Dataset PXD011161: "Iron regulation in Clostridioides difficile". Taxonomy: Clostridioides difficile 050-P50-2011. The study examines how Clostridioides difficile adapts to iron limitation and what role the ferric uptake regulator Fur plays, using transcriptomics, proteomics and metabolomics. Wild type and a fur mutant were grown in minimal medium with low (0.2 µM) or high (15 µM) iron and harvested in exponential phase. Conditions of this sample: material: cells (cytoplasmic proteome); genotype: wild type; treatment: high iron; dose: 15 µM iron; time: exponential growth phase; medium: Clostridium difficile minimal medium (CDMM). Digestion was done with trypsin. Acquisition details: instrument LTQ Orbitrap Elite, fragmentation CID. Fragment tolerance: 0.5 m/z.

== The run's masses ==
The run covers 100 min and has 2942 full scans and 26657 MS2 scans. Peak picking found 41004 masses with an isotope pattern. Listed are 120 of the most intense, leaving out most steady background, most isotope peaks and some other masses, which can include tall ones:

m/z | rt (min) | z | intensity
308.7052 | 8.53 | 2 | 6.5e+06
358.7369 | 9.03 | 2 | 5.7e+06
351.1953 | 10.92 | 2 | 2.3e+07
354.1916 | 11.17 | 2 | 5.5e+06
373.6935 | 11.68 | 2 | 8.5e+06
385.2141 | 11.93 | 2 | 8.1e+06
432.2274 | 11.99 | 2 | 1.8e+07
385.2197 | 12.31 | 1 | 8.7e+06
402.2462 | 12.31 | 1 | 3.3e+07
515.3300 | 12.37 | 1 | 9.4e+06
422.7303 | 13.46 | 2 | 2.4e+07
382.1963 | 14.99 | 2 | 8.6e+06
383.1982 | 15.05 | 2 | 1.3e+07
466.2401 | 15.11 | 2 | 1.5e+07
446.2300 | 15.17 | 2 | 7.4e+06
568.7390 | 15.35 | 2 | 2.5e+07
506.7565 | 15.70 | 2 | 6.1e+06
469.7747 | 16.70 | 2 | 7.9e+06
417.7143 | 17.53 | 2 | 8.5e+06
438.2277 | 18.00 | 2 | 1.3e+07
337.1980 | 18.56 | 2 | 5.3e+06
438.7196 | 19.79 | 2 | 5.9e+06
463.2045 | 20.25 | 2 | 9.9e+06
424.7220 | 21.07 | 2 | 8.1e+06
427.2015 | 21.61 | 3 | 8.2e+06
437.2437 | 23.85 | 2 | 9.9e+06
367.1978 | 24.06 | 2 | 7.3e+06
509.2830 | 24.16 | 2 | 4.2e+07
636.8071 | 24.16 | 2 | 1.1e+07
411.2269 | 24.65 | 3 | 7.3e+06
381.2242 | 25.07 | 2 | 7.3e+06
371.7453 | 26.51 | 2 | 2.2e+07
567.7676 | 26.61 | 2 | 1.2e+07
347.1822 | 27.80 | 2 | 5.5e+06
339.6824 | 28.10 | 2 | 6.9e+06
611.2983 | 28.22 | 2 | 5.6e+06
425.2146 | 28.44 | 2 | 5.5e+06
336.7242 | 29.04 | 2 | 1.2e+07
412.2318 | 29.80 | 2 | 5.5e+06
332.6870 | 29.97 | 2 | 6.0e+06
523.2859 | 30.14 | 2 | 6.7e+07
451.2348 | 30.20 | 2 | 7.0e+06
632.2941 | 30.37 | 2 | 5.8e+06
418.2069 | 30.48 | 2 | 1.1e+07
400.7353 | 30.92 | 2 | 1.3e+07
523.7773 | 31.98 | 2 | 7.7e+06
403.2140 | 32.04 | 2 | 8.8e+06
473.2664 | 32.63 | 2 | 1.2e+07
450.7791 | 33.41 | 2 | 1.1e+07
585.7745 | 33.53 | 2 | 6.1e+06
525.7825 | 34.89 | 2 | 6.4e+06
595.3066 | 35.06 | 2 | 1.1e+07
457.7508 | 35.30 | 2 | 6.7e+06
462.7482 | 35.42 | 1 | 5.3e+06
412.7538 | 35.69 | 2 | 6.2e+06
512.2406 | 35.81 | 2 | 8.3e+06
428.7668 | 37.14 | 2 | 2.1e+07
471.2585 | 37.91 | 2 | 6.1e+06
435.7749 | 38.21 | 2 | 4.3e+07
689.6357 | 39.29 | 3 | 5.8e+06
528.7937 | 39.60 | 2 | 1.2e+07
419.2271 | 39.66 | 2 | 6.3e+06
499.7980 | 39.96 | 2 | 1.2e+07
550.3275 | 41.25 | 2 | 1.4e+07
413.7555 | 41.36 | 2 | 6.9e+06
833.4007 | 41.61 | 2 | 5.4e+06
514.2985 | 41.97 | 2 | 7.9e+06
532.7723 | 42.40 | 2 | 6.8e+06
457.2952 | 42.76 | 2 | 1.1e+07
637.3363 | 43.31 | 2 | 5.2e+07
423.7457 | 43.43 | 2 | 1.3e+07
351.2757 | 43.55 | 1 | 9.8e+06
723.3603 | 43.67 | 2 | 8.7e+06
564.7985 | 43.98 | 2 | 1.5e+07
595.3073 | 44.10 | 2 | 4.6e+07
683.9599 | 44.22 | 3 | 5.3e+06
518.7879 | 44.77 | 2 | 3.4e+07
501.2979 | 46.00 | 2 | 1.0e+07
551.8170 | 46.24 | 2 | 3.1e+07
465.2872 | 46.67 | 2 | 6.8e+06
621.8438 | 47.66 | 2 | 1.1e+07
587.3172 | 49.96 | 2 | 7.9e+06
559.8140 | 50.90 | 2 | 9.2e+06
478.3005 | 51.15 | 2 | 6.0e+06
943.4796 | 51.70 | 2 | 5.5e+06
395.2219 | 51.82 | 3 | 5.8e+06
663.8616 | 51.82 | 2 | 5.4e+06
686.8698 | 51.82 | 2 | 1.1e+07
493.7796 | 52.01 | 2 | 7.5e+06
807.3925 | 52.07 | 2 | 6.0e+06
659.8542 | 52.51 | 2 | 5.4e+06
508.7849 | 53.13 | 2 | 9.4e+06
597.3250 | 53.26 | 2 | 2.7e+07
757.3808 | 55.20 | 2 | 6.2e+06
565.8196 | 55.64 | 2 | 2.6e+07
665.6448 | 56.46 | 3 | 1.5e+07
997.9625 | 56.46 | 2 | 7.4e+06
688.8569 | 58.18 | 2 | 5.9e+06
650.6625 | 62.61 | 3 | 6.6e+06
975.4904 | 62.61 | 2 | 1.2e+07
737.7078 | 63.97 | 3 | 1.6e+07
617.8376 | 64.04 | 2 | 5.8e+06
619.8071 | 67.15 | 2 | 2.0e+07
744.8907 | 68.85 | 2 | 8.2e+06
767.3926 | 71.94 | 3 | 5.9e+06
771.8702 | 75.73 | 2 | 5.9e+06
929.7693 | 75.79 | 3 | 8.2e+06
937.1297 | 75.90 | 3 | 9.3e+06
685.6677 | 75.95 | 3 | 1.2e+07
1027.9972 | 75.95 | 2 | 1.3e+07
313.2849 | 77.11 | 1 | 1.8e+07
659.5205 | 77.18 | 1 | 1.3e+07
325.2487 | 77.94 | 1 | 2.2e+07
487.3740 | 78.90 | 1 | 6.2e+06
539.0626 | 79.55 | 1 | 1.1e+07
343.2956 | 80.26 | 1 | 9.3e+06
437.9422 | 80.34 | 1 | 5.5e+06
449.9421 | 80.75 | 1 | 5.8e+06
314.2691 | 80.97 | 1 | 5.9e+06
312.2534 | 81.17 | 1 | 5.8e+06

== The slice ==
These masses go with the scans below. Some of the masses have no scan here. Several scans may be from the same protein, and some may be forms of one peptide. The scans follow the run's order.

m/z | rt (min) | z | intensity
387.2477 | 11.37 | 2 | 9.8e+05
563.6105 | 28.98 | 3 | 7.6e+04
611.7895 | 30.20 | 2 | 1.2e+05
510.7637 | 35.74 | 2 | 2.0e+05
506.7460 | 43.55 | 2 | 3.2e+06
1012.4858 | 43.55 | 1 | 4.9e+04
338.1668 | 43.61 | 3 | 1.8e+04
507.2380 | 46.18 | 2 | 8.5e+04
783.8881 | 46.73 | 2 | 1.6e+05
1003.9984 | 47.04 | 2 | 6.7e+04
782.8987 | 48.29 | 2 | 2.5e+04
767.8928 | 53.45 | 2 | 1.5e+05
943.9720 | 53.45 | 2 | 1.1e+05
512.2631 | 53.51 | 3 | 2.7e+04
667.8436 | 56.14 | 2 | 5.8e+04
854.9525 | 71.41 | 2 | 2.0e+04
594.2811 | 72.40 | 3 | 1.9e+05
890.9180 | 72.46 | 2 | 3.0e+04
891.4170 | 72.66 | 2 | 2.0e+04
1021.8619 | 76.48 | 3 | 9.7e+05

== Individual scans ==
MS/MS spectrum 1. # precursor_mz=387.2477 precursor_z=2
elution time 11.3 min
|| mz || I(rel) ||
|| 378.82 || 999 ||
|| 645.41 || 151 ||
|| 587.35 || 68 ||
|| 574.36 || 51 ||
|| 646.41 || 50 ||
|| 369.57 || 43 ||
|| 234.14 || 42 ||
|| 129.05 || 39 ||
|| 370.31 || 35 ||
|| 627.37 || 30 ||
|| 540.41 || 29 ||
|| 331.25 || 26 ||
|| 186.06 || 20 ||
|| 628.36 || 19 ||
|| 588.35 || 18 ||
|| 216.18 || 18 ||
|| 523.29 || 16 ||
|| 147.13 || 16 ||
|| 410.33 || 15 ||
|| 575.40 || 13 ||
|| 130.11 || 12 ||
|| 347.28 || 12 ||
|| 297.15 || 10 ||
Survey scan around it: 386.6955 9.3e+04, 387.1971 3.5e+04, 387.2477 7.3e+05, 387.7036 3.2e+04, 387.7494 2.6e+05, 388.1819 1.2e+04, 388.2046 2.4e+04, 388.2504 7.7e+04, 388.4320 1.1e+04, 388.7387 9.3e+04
Identified fragments:
129.05 → y1-H2O
147.13 → y1
234.14 → y2
297.15 → b3-NH3
347.28 → y3
540.41 → b5
574.36 → y5
575.40 → y5 isotope
645.41 → y6
646.41 → y6 isotope
Putative peptide: KANIISK
Confidence: 99%
Protein: P-type Ca(2+) transporter (BN1095_260025, A0A069A961)

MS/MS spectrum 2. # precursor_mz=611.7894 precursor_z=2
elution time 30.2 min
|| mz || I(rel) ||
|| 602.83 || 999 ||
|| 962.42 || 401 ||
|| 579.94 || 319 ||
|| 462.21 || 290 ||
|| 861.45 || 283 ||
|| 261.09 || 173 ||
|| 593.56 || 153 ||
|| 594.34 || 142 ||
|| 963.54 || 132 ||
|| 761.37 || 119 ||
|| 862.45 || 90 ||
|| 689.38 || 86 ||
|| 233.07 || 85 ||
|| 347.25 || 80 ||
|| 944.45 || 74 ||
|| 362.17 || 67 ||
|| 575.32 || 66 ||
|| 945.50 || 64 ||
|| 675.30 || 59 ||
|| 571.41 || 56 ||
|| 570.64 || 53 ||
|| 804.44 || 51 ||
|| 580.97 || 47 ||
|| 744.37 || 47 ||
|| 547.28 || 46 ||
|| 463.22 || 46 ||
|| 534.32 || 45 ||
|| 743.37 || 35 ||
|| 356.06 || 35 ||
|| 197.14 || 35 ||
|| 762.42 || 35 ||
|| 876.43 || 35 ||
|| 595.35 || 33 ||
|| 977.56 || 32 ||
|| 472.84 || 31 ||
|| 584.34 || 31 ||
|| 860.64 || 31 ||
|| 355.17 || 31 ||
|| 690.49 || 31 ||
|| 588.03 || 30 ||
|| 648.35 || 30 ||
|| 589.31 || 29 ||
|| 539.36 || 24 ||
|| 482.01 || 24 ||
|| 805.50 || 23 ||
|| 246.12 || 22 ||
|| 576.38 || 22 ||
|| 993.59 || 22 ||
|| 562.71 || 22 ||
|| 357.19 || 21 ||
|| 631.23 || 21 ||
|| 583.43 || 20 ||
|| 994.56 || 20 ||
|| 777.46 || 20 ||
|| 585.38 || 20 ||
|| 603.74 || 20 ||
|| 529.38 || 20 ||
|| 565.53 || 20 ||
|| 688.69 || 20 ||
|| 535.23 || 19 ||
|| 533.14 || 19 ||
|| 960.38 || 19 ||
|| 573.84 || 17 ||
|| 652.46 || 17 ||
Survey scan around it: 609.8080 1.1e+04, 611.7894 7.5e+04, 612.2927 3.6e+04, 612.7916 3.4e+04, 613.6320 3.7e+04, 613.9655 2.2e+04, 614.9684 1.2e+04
Identified fragments:
233.07 → a2
246.12 → y2
261.09 → b2
347.25 → y3
362.17 → b3
462.21 → y4
463.22 → y4 isotope
534.32 → b5
535.23 → b5 isotope
575.32 → y5
576.38 → y5 isotope
602.83 → prec-H2O++
631.23 → b6-NH3
648.35 → b6
689.38 → y6
690.49 → y6 isotope
743.37 → b7-H2O
744.37 → b7-NH3
761.37 → b7
762.42 → b7 isotope
804.44 → y7
805.50 → y7 isotope
861.45 → y8
862.45 → y8 isotope
876.43 → b8
944.45 → y9-H2O
960.38 → b9-NH3
962.42 → y9
963.54 → y9 isotope
977.56 → b9
Putative peptide: M[Oxidation]LTGDNIN[Deamidated]TAR
Confidence: 99%
Protein: P-type Ca(2+) transporter (BN1095_260025, A0A069A961)

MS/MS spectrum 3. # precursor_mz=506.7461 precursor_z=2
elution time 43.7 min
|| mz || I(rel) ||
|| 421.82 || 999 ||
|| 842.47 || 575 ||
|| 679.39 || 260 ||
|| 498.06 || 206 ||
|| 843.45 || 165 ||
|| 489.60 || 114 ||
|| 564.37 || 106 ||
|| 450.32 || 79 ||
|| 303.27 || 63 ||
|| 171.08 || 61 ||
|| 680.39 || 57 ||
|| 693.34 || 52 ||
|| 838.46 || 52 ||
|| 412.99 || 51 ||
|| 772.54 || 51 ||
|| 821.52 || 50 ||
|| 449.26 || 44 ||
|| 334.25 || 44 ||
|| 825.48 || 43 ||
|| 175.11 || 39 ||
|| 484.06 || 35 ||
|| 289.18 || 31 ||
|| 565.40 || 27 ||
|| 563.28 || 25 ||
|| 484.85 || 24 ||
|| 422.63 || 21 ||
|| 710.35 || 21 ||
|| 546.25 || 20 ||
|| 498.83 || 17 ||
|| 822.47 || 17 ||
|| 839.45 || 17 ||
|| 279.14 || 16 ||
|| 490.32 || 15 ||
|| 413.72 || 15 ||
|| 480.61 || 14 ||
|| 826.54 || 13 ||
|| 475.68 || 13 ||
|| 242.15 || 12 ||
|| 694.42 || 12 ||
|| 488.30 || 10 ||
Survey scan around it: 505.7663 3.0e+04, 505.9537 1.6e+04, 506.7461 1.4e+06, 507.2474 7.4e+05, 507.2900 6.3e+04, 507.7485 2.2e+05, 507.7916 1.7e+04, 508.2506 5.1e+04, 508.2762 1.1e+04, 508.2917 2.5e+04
Identified fragments:
171.08 → b2
175.11 → y1
303.27 → y2
334.25 → b3
421.82 → y6++
449.26 → b4
450.32 → y3
498.06 → prec-H2O++
563.28 → b5
564.37 → y4
565.40 → y4 isotope
679.39 → y5
680.39 → y5 isotope
693.34 → b6-NH3
694.42 → b6-NH3 isotope
710.35 → b6
821.52 → b7-NH3
822.47 → b7-NH3 isotope
825.48 → y6-NH3
826.54 → y6-NH3 isotope
838.46 → b7
839.45 → b7 isotope
842.47 → y6
843.45 → y6 isotope
Putative peptide: GIYDNFQR
Confidence: 99%
Protein: P-type Ca(2+) transporter (BN1095_260025, A0A069A961)

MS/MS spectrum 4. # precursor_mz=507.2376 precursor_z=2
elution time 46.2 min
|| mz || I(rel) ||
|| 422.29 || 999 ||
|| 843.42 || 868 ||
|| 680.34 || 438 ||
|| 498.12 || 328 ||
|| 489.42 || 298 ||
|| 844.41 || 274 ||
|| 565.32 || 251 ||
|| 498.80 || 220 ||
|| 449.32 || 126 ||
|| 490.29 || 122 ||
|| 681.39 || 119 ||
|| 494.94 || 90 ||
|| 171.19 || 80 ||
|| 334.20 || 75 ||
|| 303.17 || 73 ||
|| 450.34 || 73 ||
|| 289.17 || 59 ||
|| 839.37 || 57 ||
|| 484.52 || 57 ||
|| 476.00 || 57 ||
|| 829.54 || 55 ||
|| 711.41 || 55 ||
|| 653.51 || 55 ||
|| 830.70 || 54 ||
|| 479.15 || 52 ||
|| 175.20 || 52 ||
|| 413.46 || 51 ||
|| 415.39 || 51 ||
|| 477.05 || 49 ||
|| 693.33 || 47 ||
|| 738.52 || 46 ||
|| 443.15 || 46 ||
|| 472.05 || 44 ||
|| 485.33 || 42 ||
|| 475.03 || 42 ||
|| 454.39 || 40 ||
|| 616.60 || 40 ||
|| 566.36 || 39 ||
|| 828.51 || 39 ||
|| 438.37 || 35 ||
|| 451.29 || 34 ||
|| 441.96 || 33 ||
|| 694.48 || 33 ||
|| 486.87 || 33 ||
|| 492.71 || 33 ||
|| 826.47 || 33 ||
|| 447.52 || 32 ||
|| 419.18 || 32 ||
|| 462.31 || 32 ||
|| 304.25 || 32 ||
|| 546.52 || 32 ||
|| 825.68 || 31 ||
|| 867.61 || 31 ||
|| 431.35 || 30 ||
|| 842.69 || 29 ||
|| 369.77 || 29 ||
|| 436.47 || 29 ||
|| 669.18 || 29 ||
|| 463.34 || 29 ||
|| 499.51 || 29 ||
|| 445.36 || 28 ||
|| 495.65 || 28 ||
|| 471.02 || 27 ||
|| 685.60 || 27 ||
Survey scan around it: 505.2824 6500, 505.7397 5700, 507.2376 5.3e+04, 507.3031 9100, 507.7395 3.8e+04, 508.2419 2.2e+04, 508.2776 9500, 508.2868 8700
Against scan 3, this peptide measures about 0.98 Da heavier. Shared peaks include that scan's b2, b3, b4, y1, y2, y3 and y6++.
Identified fragments:
171.19 → b2
175.20 → y1
303.17 → y2
334.20 → b3
422.29 → y6++
449.32 → b4
450.34 → y3
498.12 → prec-H2O++
565.32 → y4
566.36 → y4 isotope
680.34 → y5
681.39 → y5 isotope
693.33 → b6-H2O
711.41 → b6
839.37 → b7
843.42 → y6
844.41 → y6 isotope
Putative peptide: GIYDN[Deamidated]FQR
Confidence: 90%
Protein: P-type Ca(2+) transporter (BN1095_260025, A0A069A961)

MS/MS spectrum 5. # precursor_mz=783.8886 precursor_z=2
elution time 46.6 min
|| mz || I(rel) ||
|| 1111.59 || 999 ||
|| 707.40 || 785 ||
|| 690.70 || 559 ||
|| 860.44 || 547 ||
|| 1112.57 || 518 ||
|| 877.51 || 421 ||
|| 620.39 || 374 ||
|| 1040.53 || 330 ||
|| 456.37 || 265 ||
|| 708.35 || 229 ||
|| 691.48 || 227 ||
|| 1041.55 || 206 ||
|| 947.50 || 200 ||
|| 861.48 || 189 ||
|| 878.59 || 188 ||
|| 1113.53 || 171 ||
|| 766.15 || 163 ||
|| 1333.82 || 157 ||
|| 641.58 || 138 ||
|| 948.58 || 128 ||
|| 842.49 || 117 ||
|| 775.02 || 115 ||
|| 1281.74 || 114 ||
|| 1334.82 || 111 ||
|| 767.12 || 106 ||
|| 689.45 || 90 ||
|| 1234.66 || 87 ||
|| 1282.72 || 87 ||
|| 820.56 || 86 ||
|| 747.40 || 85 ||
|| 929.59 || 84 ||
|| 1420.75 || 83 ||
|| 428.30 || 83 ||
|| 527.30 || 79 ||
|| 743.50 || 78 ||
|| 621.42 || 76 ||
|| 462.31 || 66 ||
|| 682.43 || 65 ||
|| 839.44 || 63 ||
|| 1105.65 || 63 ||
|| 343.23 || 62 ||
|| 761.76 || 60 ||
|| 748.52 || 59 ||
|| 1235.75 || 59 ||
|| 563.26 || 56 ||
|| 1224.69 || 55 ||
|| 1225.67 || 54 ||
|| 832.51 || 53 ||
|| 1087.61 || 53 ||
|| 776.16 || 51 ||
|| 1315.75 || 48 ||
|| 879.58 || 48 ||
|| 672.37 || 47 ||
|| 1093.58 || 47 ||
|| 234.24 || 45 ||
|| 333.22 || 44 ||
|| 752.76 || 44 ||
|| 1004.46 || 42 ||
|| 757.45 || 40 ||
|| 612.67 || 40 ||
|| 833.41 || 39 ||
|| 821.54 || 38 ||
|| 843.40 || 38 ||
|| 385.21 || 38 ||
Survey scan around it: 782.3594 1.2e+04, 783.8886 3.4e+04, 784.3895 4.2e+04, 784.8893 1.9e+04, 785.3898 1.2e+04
Identified fragments:
234.24 → y2
333.22 → y3
343.23 → b4
428.30 → a5
456.37 → b5
462.31 → y4
527.30 → b6
563.26 → y5
620.39 → y6
621.42 → y6 isotope
641.58 → y13++
672.37 → b7-H2O
689.45 → y7-H2O
690.70 → y14++
707.40 → y7
708.35 → y7 isotope
747.40 → b8
775.02 → prec-H2O++
820.56 → y8
821.54 → y8 isotope
832.51 → a9
842.49 → b9-H2O
843.40 → b9-H2O isotope
860.44 → b9
861.48 → b9 isotope
877.51 → y9
878.59 → y9 isotope
929.59 → b10-H2O
947.50 → b10
948.58 → b10 isotope
1004.46 → b11
1040.53 → y10
1041.55 → y10 isotope
1087.61 → b12-H2O
1093.58 → y11-H2O
1105.65 → b12
1111.59 → y11
1112.57 → y11 isotope
1224.69 → y12
1234.66 → b13
1235.75 → b13 isotope
1281.74 → y13
1282.72 → y13 isotope
1315.75 → b14-H2O
1333.82 → b14
1334.82 → b14 isotope
1420.75 → b15
Putative peptide: ADVGIAM[Dioxidation]GISGTEVSK
Confidence: 90%
Protein: P-type Ca(2+) transporter (BN1095_260025, A0A069A961)

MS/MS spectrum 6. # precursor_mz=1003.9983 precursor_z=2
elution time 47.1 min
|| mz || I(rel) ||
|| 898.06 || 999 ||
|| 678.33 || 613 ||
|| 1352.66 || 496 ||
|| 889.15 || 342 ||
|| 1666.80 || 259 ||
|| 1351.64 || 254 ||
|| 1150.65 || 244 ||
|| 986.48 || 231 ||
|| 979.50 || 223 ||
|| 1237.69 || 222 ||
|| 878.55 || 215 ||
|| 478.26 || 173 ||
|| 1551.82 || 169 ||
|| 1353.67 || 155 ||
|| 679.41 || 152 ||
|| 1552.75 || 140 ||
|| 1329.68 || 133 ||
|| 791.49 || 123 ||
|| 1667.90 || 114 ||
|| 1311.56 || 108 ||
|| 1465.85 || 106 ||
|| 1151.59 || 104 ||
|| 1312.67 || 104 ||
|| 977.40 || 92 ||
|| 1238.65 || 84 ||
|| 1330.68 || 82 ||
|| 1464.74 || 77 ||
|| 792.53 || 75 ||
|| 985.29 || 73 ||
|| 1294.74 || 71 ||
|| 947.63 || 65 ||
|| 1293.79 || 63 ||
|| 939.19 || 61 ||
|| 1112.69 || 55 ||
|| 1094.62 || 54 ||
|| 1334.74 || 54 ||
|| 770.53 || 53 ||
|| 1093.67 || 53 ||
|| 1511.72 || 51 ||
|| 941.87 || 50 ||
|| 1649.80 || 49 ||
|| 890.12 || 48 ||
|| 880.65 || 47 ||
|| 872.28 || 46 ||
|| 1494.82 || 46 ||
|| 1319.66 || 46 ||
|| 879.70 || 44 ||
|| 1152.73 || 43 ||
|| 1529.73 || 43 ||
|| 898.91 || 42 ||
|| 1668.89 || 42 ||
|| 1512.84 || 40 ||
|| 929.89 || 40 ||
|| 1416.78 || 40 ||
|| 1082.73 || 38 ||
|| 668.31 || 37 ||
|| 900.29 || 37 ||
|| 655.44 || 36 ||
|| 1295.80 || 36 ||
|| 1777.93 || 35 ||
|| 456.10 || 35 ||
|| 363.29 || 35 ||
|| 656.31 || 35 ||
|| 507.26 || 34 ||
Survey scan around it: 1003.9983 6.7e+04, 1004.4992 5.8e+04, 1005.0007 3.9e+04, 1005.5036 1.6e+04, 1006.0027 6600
Identified fragments: no ion series assigned
Putative peptide: unidentified

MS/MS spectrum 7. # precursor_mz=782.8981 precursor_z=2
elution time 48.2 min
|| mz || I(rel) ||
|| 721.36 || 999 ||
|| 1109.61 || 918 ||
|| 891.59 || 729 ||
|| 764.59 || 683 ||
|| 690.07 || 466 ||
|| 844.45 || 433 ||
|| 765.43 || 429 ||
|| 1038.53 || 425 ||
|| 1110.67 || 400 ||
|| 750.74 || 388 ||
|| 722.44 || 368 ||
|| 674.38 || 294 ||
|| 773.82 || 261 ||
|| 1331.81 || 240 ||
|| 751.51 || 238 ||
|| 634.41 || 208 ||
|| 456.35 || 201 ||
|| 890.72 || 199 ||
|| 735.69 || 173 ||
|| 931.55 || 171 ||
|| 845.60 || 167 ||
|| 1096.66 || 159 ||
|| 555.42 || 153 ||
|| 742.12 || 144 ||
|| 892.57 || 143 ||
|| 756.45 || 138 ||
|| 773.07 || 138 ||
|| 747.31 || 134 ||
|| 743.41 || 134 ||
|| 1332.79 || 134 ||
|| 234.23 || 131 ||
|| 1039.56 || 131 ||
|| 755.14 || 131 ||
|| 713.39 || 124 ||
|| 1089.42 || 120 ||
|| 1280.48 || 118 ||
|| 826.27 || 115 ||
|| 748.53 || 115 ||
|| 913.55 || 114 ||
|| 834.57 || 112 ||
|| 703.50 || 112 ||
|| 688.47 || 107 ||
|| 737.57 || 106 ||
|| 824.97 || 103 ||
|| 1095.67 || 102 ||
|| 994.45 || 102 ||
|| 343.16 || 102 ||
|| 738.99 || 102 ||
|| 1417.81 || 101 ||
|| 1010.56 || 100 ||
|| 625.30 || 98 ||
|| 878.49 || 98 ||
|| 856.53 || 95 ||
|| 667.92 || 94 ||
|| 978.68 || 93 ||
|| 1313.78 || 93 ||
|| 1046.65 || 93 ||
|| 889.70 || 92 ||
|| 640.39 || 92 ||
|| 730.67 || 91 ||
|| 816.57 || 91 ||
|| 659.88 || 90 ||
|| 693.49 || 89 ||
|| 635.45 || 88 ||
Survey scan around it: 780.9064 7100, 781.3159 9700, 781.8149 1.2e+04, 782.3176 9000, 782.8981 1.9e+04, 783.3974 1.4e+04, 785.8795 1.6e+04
Relative to scan 5, this peptide measures about 1.98 Da lighter. Recurring here: that scan's b4, b5 and y2.
Identified fragments:
234.23 → y2
343.16 → b4
456.35 → b5
555.42 → y11++
634.41 → y6
635.45 → y6 isotope
640.39 → y13++
674.38 → b7
690.07 → y14++
713.39 → b8-H2O
721.36 → y7
722.44 → y7 isotope
773.82 → prec-H2O++
834.57 → y8
844.45 → b9
845.60 → b9 isotope
891.59 → y9
892.57 → y9 isotope
913.55 → b10-H2O
931.55 → b10
1038.53 → y10
1039.56 → y10 isotope
1109.61 → y11
1110.67 → y11 isotope
1313.78 → b14-H2O
1331.81 → b14
1332.79 → b14 isotope
Putative peptide: ADVGIAM[Oxidation]GISGTE[Methyl]VSK
Confidence: 85%
Protein: P-type Ca(2+) transporter (BN1095_260025, A0A069A961)

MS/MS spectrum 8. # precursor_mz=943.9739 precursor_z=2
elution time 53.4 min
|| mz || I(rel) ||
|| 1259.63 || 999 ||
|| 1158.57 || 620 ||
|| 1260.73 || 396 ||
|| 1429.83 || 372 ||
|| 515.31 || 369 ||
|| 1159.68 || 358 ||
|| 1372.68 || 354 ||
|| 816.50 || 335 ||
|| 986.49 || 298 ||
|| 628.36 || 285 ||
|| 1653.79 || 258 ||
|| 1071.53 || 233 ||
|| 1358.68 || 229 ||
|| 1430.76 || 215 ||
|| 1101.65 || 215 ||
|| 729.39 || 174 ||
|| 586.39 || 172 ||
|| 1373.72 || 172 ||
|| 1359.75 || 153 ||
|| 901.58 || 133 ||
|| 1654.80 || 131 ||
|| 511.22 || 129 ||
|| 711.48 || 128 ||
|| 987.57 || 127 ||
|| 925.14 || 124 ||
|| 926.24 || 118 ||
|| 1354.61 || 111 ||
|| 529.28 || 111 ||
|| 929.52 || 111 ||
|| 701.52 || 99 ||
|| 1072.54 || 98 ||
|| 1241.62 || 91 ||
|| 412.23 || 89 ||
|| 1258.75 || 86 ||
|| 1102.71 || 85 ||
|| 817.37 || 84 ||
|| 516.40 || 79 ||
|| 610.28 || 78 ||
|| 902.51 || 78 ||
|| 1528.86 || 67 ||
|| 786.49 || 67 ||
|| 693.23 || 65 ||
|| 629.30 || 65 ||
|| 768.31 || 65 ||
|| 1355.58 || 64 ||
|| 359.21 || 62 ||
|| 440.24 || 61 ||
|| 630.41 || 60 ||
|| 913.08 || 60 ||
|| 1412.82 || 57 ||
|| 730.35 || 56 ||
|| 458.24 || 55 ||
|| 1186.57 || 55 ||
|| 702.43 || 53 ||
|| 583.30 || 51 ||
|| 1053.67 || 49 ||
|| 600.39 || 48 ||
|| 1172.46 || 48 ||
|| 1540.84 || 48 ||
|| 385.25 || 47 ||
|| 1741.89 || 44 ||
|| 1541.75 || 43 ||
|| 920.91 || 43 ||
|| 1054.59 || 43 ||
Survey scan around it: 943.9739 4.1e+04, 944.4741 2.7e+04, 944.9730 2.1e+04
Identified fragments:
359.21 → b4
440.24 → b5-H2O
458.24 → b5
511.22 → b6-H2O
515.31 → y5
516.40 → y5 isotope
529.28 → b6
586.39 → y6
600.39 → a7
610.28 → b7-H2O
628.36 → b7
629.30 → b7 isotope
701.52 → y7
702.43 → y7 isotope
711.48 → b8-H2O
729.39 → b8
730.35 → b8 isotope
768.31 → b9-H2O
786.49 → b9
816.50 → y8
817.37 → y8 isotope
901.58 → b10
902.51 → b10 isotope
929.52 → y9
986.49 → y10
987.57 → y10 isotope
1053.67 → b12-H2O
1071.53 → b12
1072.54 → b12 isotope
1101.65 → y11
1102.71 → y11 isotope
1158.57 → y12
1159.68 → y12 isotope
1186.57 → b13
1241.62 → y13-H2O
1259.63 → y13
1260.73 → y13 isotope
1354.61 → b15-H2O
1358.68 → y14
1359.75 → y14 isotope
1372.68 → b15
1373.72 → b15 isotope
1412.82 → y15-NH3
1429.83 → y15
1430.76 → y15 isotope
1528.86 → y16
1540.84 → b17
1541.75 → b17 isotope
1653.79 → b18
1654.80 → b18 isotope
Putative peptide: SGDVVAVTGDGIN[Deamidated]DAPALSK
Confidence: 99%
Protein: P-type Ca(2+) transporter (BN1095_260025, A0A069A961)

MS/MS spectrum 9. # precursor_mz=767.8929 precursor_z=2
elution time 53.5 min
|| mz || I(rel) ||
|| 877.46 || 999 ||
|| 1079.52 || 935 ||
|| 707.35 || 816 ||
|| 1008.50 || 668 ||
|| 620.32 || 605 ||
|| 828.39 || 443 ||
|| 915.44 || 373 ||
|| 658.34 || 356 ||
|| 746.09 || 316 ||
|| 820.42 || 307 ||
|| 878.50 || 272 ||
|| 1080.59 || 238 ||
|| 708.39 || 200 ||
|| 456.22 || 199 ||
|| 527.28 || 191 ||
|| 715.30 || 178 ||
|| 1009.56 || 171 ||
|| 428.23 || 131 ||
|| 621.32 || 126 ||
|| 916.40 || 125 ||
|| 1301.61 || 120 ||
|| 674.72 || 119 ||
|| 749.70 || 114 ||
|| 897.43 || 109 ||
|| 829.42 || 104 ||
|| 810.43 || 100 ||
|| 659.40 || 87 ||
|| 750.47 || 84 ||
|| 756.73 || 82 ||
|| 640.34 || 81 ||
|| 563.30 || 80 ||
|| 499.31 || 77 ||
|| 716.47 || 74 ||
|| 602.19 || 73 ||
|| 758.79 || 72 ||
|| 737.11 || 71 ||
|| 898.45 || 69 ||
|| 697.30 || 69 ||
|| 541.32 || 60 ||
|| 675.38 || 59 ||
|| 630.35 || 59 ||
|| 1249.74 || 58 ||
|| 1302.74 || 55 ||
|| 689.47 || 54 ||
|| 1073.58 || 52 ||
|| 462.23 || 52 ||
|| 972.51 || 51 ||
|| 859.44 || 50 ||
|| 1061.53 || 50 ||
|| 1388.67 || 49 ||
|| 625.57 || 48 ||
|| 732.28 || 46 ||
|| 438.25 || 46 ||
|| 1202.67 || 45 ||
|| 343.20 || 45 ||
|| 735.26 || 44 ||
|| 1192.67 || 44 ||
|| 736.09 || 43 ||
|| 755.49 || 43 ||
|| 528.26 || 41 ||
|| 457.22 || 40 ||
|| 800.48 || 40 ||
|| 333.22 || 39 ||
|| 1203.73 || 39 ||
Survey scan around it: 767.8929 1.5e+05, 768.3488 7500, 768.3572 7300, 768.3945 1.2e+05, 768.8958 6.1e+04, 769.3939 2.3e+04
Against scan 5, this peptide measures about 31.99 Da lighter. The peaks in common include that scan's b6, y3, y4, y5, y6, y7, y8 and y9. Shifted by that mass: scan 5's b8 to 715.30, b9 to 828.39, b10 to 915.44, b11 to 972.51, b12 to 1073.58.
Identified fragments:
333.22 → y3
343.20 → b4
428.23 → a5
438.25 → b5-H2O
456.22 → b5
457.22 → b5 isotope
462.23 → y4
499.31 → a6
527.28 → b6
528.26 → b6 isotope
563.30 → y5
620.32 → y6
621.32 → y6 isotope
630.35 → a7
640.34 → b7-H2O
658.34 → b7
659.40 → b7 isotope
674.72 → y14++
697.30 → b8-H2O
707.35 → y7
708.39 → y7 isotope
715.30 → b8
716.47 → b8 isotope
732.28 → y15++
800.48 → a9
810.43 → b9-H2O
820.42 → y8
828.39 → b9
829.42 → b9 isotope
859.44 → y9-H2O
877.46 → y9
878.50 → y9 isotope
897.43 → b10-H2O
915.44 → b10
916.40 → b10 isotope
972.51 → b11
1008.50 → y10
1009.56 → y10 isotope
1061.53 → y11-H2O
1073.58 → b12
1079.52 → y11
1080.59 → y11 isotope
1192.67 → y12
1202.67 → b13
1203.73 → b13 isotope
1249.74 → y13
1301.61 → b14
1302.74 → b14 isotope
1388.67 → b15
Putative peptide: ADVGIAMGISGTEVSK
Confidence: 99%
Protein: P-type Ca(2+) transporter (BN1095_260025, A0A069A961)

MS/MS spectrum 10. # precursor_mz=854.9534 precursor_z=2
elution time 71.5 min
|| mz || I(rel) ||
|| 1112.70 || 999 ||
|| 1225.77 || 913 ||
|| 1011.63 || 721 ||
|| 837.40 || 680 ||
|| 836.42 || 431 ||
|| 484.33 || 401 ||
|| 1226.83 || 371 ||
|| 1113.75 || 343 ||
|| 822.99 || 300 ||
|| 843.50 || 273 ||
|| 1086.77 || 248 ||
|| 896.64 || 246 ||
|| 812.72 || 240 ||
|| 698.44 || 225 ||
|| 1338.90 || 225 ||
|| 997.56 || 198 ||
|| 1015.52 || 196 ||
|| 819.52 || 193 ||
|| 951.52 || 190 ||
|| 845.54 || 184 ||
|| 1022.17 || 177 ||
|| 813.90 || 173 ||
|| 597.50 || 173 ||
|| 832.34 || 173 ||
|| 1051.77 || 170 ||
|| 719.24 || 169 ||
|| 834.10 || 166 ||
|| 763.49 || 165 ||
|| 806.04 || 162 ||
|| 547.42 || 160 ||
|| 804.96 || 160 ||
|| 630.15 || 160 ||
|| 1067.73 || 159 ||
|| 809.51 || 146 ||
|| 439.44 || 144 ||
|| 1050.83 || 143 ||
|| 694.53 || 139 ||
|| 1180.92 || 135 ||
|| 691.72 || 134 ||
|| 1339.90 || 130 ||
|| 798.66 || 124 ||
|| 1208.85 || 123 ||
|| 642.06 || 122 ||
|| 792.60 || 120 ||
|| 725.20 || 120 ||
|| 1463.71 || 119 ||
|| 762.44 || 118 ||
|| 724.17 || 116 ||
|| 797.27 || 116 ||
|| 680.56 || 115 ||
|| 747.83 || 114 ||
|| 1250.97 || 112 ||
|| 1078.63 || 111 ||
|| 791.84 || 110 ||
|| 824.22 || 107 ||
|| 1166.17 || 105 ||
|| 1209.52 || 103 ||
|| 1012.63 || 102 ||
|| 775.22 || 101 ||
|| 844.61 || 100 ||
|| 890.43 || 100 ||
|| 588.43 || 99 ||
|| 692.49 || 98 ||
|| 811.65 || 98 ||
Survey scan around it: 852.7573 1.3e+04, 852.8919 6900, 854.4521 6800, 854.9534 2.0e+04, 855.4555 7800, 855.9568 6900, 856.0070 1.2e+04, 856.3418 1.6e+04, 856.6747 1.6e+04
Identified fragments:
484.33 → b5
547.42 → y5
597.50 → b6
680.56 → b7-H2O
694.53 → y6
698.44 → b7
819.52 → y15++
896.64 → y8
997.56 → b10-H2O
1011.63 → y9
1012.63 → y9 isotope
1015.52 → b10
1112.70 → y10
1113.75 → y10 isotope
1225.77 → y11
1226.83 → y11 isotope
1338.90 → y12
1339.90 → y12 isotope
1463.71 → b14
Putative peptide: AADIILTDDSFSTIVK
Confidence: 99%
Protein: P-type Ca(2+) transporter (BN1095_260025, A0A069A961)

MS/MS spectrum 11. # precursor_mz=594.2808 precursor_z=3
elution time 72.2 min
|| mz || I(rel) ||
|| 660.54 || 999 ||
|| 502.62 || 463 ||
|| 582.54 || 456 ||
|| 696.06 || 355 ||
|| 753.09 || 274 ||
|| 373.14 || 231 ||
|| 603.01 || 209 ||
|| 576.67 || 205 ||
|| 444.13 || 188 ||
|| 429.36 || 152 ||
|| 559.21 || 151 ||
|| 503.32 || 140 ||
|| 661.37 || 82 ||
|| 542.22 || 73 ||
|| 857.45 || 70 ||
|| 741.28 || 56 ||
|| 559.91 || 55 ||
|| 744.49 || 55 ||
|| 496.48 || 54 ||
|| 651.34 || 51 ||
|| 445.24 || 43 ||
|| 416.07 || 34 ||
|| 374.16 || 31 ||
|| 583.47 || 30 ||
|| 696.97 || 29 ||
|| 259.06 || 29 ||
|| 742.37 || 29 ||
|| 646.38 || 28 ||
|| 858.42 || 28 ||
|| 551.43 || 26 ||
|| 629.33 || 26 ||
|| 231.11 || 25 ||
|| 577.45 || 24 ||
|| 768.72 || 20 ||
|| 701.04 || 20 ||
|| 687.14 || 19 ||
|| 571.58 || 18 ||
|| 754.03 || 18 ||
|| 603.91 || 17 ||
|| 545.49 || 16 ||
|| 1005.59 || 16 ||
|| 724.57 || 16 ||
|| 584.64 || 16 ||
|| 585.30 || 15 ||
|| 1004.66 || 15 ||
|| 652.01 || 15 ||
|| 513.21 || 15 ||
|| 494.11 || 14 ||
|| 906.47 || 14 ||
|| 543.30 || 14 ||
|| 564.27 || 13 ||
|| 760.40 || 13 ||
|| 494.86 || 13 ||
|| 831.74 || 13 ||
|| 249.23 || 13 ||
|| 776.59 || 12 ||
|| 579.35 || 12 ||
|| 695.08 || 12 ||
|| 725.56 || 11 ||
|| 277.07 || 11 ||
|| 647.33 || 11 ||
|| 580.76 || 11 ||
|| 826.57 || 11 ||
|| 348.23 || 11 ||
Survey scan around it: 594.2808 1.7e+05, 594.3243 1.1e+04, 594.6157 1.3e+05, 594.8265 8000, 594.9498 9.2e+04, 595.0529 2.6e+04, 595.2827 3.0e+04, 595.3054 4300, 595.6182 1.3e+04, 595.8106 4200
Identified fragments:
259.06 → b2-H2O
373.14 → b3-H2O
429.36 → y7++
444.13 → b4-H2O
502.62 → y8++ or y13+++
603.01 → y10++
629.33 → y5-NH3
646.38 → y5
647.33 → y5 isotope
651.34 → y11-H2O++
660.54 → y11++
696.06 → y12++
753.09 → y13++
857.45 → y7
858.42 → y7 isotope
Putative peptide: EFNADSIFPNFTHNK
Confidence: 99%
Protein: P-type Ca(2+) transporter (BN1095_260025, A0A069A961)

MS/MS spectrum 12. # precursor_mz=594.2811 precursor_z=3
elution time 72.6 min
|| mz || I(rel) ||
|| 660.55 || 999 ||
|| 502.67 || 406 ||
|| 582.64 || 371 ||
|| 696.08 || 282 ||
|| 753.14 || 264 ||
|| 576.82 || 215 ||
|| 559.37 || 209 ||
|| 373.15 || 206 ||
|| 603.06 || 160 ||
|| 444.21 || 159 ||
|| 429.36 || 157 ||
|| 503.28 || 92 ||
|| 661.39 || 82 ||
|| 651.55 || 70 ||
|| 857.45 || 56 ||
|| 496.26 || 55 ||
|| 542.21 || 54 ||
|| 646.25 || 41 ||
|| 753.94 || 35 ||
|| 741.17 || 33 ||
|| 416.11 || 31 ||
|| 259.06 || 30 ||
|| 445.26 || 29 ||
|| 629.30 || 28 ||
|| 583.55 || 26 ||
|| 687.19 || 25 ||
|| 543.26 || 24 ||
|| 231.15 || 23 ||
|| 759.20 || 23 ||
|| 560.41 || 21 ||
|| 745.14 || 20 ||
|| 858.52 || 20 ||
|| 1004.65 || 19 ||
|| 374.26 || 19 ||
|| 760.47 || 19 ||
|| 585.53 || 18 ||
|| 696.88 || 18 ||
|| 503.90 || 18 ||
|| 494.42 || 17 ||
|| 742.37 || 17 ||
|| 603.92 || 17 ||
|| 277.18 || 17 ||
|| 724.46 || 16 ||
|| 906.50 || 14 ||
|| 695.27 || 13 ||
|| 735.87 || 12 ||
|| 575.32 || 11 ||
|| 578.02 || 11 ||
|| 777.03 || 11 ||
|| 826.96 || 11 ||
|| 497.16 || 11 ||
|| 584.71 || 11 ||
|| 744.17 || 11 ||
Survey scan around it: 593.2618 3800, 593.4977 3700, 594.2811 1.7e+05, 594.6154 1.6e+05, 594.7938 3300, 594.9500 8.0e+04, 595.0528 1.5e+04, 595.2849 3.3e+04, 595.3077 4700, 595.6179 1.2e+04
The same precursor as scan 11 and at about the same time. Shared peaks include scan 11's y7, y7++, y10++, y11++, y12++ and y13++.
Identified fragments:
259.06 → b2-H2O
373.15 → b3-H2O or y9+++
429.36 → y7++
444.21 → b4-H2O
445.26 → b4-H2O isotope
502.67 → y8++
559.37 → y9++ or b10-H2O++
603.06 → y10++
629.30 → y5-NH3
660.55 → y11++
696.08 → y12++
753.14 → y13++
759.20 → b7-H2O
857.45 → y7
858.52 → y7 isotope
Putative peptide: EFNADSIFPNFTHNK
Confidence: 99%
Protein: P-type Ca(2+) transporter (BN1095_260025, A0A069A961)

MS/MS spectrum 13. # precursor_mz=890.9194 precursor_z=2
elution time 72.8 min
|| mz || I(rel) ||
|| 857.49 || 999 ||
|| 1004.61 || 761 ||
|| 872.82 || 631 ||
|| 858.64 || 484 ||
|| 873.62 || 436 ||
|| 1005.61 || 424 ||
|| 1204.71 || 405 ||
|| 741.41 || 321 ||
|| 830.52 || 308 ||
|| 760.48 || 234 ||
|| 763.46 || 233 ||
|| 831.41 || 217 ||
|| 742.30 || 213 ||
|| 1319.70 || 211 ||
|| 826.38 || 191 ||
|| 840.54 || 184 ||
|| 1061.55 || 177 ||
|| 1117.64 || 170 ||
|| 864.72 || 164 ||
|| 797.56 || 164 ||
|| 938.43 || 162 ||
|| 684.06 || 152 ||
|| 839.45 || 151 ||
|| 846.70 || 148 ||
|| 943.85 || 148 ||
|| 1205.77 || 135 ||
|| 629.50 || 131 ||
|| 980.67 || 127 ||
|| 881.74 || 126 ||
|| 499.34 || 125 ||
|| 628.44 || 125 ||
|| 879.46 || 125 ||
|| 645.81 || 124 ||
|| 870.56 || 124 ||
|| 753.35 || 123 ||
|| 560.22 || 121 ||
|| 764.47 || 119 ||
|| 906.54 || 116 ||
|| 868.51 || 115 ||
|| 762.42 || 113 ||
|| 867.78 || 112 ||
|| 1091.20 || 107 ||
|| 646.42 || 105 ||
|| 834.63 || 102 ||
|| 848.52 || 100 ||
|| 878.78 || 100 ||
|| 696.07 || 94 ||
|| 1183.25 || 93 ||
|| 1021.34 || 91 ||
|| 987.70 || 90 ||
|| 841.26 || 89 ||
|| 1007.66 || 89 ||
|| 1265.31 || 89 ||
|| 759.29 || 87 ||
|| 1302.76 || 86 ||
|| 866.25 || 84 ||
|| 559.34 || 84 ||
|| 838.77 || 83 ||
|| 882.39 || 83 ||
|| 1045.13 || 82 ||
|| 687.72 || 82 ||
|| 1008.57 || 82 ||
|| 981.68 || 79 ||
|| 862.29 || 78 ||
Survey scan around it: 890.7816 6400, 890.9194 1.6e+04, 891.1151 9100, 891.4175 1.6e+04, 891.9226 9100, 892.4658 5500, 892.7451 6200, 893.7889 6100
The same neutral mass as scan 11, at another charge. The peaks in common include scan 11's y5, y7 and y12++.
Identified fragments:
499.34 → y4
559.34 → b5-H2O or y9++
560.22 → b5-NH3
646.42 → y5
696.07 → y12++
760.48 → y6
839.45 → y7-H2O
857.49 → y7
858.64 → y7 isotope
906.54 → b8-H2O
1004.61 → y8
1005.61 → y8 isotope
1117.64 → y9
1204.71 → y10
1205.77 → y10 isotope
1319.70 → y11
Putative peptide: EFNADSIFPNFTHNK
Confidence: 99%
Protein: P-type Ca(2+) transporter (BN1095_260025, A0A069A961)

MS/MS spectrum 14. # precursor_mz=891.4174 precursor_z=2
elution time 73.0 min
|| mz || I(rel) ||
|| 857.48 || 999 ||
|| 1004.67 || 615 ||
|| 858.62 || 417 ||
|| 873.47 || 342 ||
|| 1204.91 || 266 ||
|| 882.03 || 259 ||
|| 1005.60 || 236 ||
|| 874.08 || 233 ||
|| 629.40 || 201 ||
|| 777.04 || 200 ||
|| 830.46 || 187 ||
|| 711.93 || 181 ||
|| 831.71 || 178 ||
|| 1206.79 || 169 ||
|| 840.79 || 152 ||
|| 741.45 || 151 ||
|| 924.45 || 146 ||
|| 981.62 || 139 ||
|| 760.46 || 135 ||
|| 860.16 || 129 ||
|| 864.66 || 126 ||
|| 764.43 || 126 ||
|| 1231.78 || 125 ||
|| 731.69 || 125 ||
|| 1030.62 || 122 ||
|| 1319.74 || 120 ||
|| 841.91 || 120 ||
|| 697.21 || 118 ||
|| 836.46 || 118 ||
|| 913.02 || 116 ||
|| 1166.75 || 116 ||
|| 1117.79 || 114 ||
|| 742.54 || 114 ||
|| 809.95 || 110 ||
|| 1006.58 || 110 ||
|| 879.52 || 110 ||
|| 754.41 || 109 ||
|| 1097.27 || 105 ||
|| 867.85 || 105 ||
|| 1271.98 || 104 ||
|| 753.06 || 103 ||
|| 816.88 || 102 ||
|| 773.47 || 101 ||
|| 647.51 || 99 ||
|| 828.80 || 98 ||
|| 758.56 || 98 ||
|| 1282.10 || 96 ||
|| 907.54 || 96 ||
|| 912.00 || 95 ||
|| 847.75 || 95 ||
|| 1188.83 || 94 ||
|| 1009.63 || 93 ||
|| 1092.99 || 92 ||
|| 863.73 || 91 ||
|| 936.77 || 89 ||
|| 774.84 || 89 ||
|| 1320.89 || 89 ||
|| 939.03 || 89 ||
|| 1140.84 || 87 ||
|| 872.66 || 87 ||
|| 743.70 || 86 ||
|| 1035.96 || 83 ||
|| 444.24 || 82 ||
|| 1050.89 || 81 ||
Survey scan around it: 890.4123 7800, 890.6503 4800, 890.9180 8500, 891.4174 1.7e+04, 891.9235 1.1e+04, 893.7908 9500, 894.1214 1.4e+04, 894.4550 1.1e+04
Identified fragments:
444.24 → b4-H2O
629.40 → y5-NH3
753.06 → y13++
760.46 → y6
857.48 → y7
858.62 → y7 isotope
882.03 → prec-H2O++
907.54 → b8-NH3
924.45 → b8
1004.67 → y8
1005.60 → y8 isotope
1117.79 → y9
1319.74 → y11
1320.89 → y11 isotope
Putative peptide: EFNADSIFPNFTHNK selected as M+1
Confidence: 99%
Protein: P-type Ca(2+) transporter (BN1095_260025, A0A069A961)

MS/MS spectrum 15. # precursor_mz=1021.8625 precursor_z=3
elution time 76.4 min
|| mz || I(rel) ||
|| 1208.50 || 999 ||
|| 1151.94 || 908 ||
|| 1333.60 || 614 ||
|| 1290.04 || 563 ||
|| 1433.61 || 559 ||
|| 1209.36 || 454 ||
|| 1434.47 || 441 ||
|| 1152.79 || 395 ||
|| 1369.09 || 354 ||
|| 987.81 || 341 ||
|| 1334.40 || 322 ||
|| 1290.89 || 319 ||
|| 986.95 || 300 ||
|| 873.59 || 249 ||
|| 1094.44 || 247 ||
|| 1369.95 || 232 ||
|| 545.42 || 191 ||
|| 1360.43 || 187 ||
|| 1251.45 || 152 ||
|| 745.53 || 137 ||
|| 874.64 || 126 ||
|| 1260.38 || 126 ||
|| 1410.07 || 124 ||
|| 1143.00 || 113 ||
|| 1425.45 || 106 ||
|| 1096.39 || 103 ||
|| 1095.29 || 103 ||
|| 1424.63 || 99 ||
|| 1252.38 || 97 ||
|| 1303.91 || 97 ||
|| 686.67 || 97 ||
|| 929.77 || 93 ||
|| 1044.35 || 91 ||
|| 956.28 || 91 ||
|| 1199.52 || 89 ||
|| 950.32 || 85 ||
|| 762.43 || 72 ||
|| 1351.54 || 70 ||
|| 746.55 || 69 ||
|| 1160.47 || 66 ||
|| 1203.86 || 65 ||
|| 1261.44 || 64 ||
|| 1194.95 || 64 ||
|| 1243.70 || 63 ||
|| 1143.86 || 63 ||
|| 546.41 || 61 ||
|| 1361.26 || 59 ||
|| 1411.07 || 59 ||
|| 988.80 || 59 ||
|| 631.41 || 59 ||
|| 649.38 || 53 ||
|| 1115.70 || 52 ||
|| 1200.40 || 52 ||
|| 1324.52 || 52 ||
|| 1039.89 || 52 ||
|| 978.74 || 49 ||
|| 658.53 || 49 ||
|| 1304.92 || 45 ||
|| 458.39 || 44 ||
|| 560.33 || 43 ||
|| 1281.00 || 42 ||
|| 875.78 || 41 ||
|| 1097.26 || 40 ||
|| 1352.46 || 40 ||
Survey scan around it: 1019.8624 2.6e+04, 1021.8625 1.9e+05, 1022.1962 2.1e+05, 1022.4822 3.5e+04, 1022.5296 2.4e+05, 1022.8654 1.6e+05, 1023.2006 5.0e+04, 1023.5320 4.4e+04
Identified fragments:
458.39 → y4
545.42 → y5
546.41 → y5 isotope
631.41 → b6-H2O
649.38 → b6
658.53 → y6
686.67 → y12++
745.53 → y7
746.55 → y7 isotope
762.43 → b7
873.59 → y8
874.64 → y8 isotope
929.77 → y16++
956.28 → y25+++
986.95 → y17++ or y9
1039.89 → b18++
1094.44 → y19++
1096.39 → b19++
1115.70 → y10
1143.00 → y20-H2O++ or y20-NH3++
1151.94 → y20++
1160.47 → b20++
1203.86 → b21++
1208.50 → y21++
1243.70 → y11
1251.45 → b22-H2O++
1260.38 → b22++
1290.04 → y22++
1303.91 → b23++
1333.60 → y23++
1360.43 → b24++
1369.09 → y24++
1410.07 → b25++
1424.63 → y25-H2O++ or y25-NH3++
1433.61 → y25++
Putative peptide: VVEASYIDTLDDEELKQEIQSISIVAR
Confidence: 99%
Protein: P-type Ca(2+) transporter (BN1095_260025, A0A069A961)

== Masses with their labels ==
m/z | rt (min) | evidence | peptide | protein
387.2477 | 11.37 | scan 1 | KANIISK | P-type Ca(2+) transporter (A0A069A961)
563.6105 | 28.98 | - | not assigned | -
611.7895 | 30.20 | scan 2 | M[Oxidation]LTGDNIN[Deamidated]TAR | P-type Ca(2+) transporter (A0A069A961)
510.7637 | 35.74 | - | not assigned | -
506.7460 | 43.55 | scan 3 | GIYDNFQR | P-type Ca(2+) transporter (A0A069A961)
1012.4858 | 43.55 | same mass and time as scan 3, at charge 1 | GIYDNFQR | P-type Ca(2+) transporter (A0A069A961)
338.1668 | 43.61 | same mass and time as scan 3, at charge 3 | GIYDNFQR | P-type Ca(2+) transporter (A0A069A961)
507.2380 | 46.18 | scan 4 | GIYDN[Deamidated]FQR | P-type Ca(2+) transporter (A0A069A961)
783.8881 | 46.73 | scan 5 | ADVGIAM[Dioxidation]GISGTEVSK | P-type Ca(2+) transporter (A0A069A961)
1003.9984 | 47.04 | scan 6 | not assigned | -
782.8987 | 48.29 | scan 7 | ADVGIAM[Oxidation]GISGTE[Methyl]VSK | P-type Ca(2+) transporter (A0A069A961)
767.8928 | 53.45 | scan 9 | ADVGIAMGISGTEVSK | P-type Ca(2+) transporter (A0A069A961)
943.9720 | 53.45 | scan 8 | SGDVVAVTGDGIN[Deamidated]DAPALSK | P-type Ca(2+) transporter (A0A069A961)
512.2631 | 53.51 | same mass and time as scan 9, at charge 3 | ADVGIAMGISGTEVSK | P-type Ca(2+) transporter (A0A069A961)
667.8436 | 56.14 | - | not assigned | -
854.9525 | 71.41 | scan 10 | AADIILTDDSFSTIVK | P-type Ca(2+) transporter (A0A069A961)
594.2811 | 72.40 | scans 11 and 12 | EFNADSIFPNFTHNK | P-type Ca(2+) transporter (A0A069A961)
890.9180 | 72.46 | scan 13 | EFNADSIFPNFTHNK | P-type Ca(2+) transporter (A0A069A961)
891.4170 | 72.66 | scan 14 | EFNADSIFPNFTHNK selected as M+1 | P-type Ca(2+) transporter (A0A069A961)
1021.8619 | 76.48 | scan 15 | VVEASYIDTLDDEELKQEIQSISIVAR | P-type Ca(2+) transporter (A0A069A961)

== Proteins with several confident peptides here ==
- Scans 1, 2, 3, 4, 5, 7, 8, 9, 10, 11, 12, 13, 14 and 15: 8 peptides of P-type Ca(2+) transporter (BN1095_260025, A0A069A961). These scans cover residues 586-596, 611-637, 653-688, 690-705, 712-719, 785-791 and 845-859 of its 923 residues.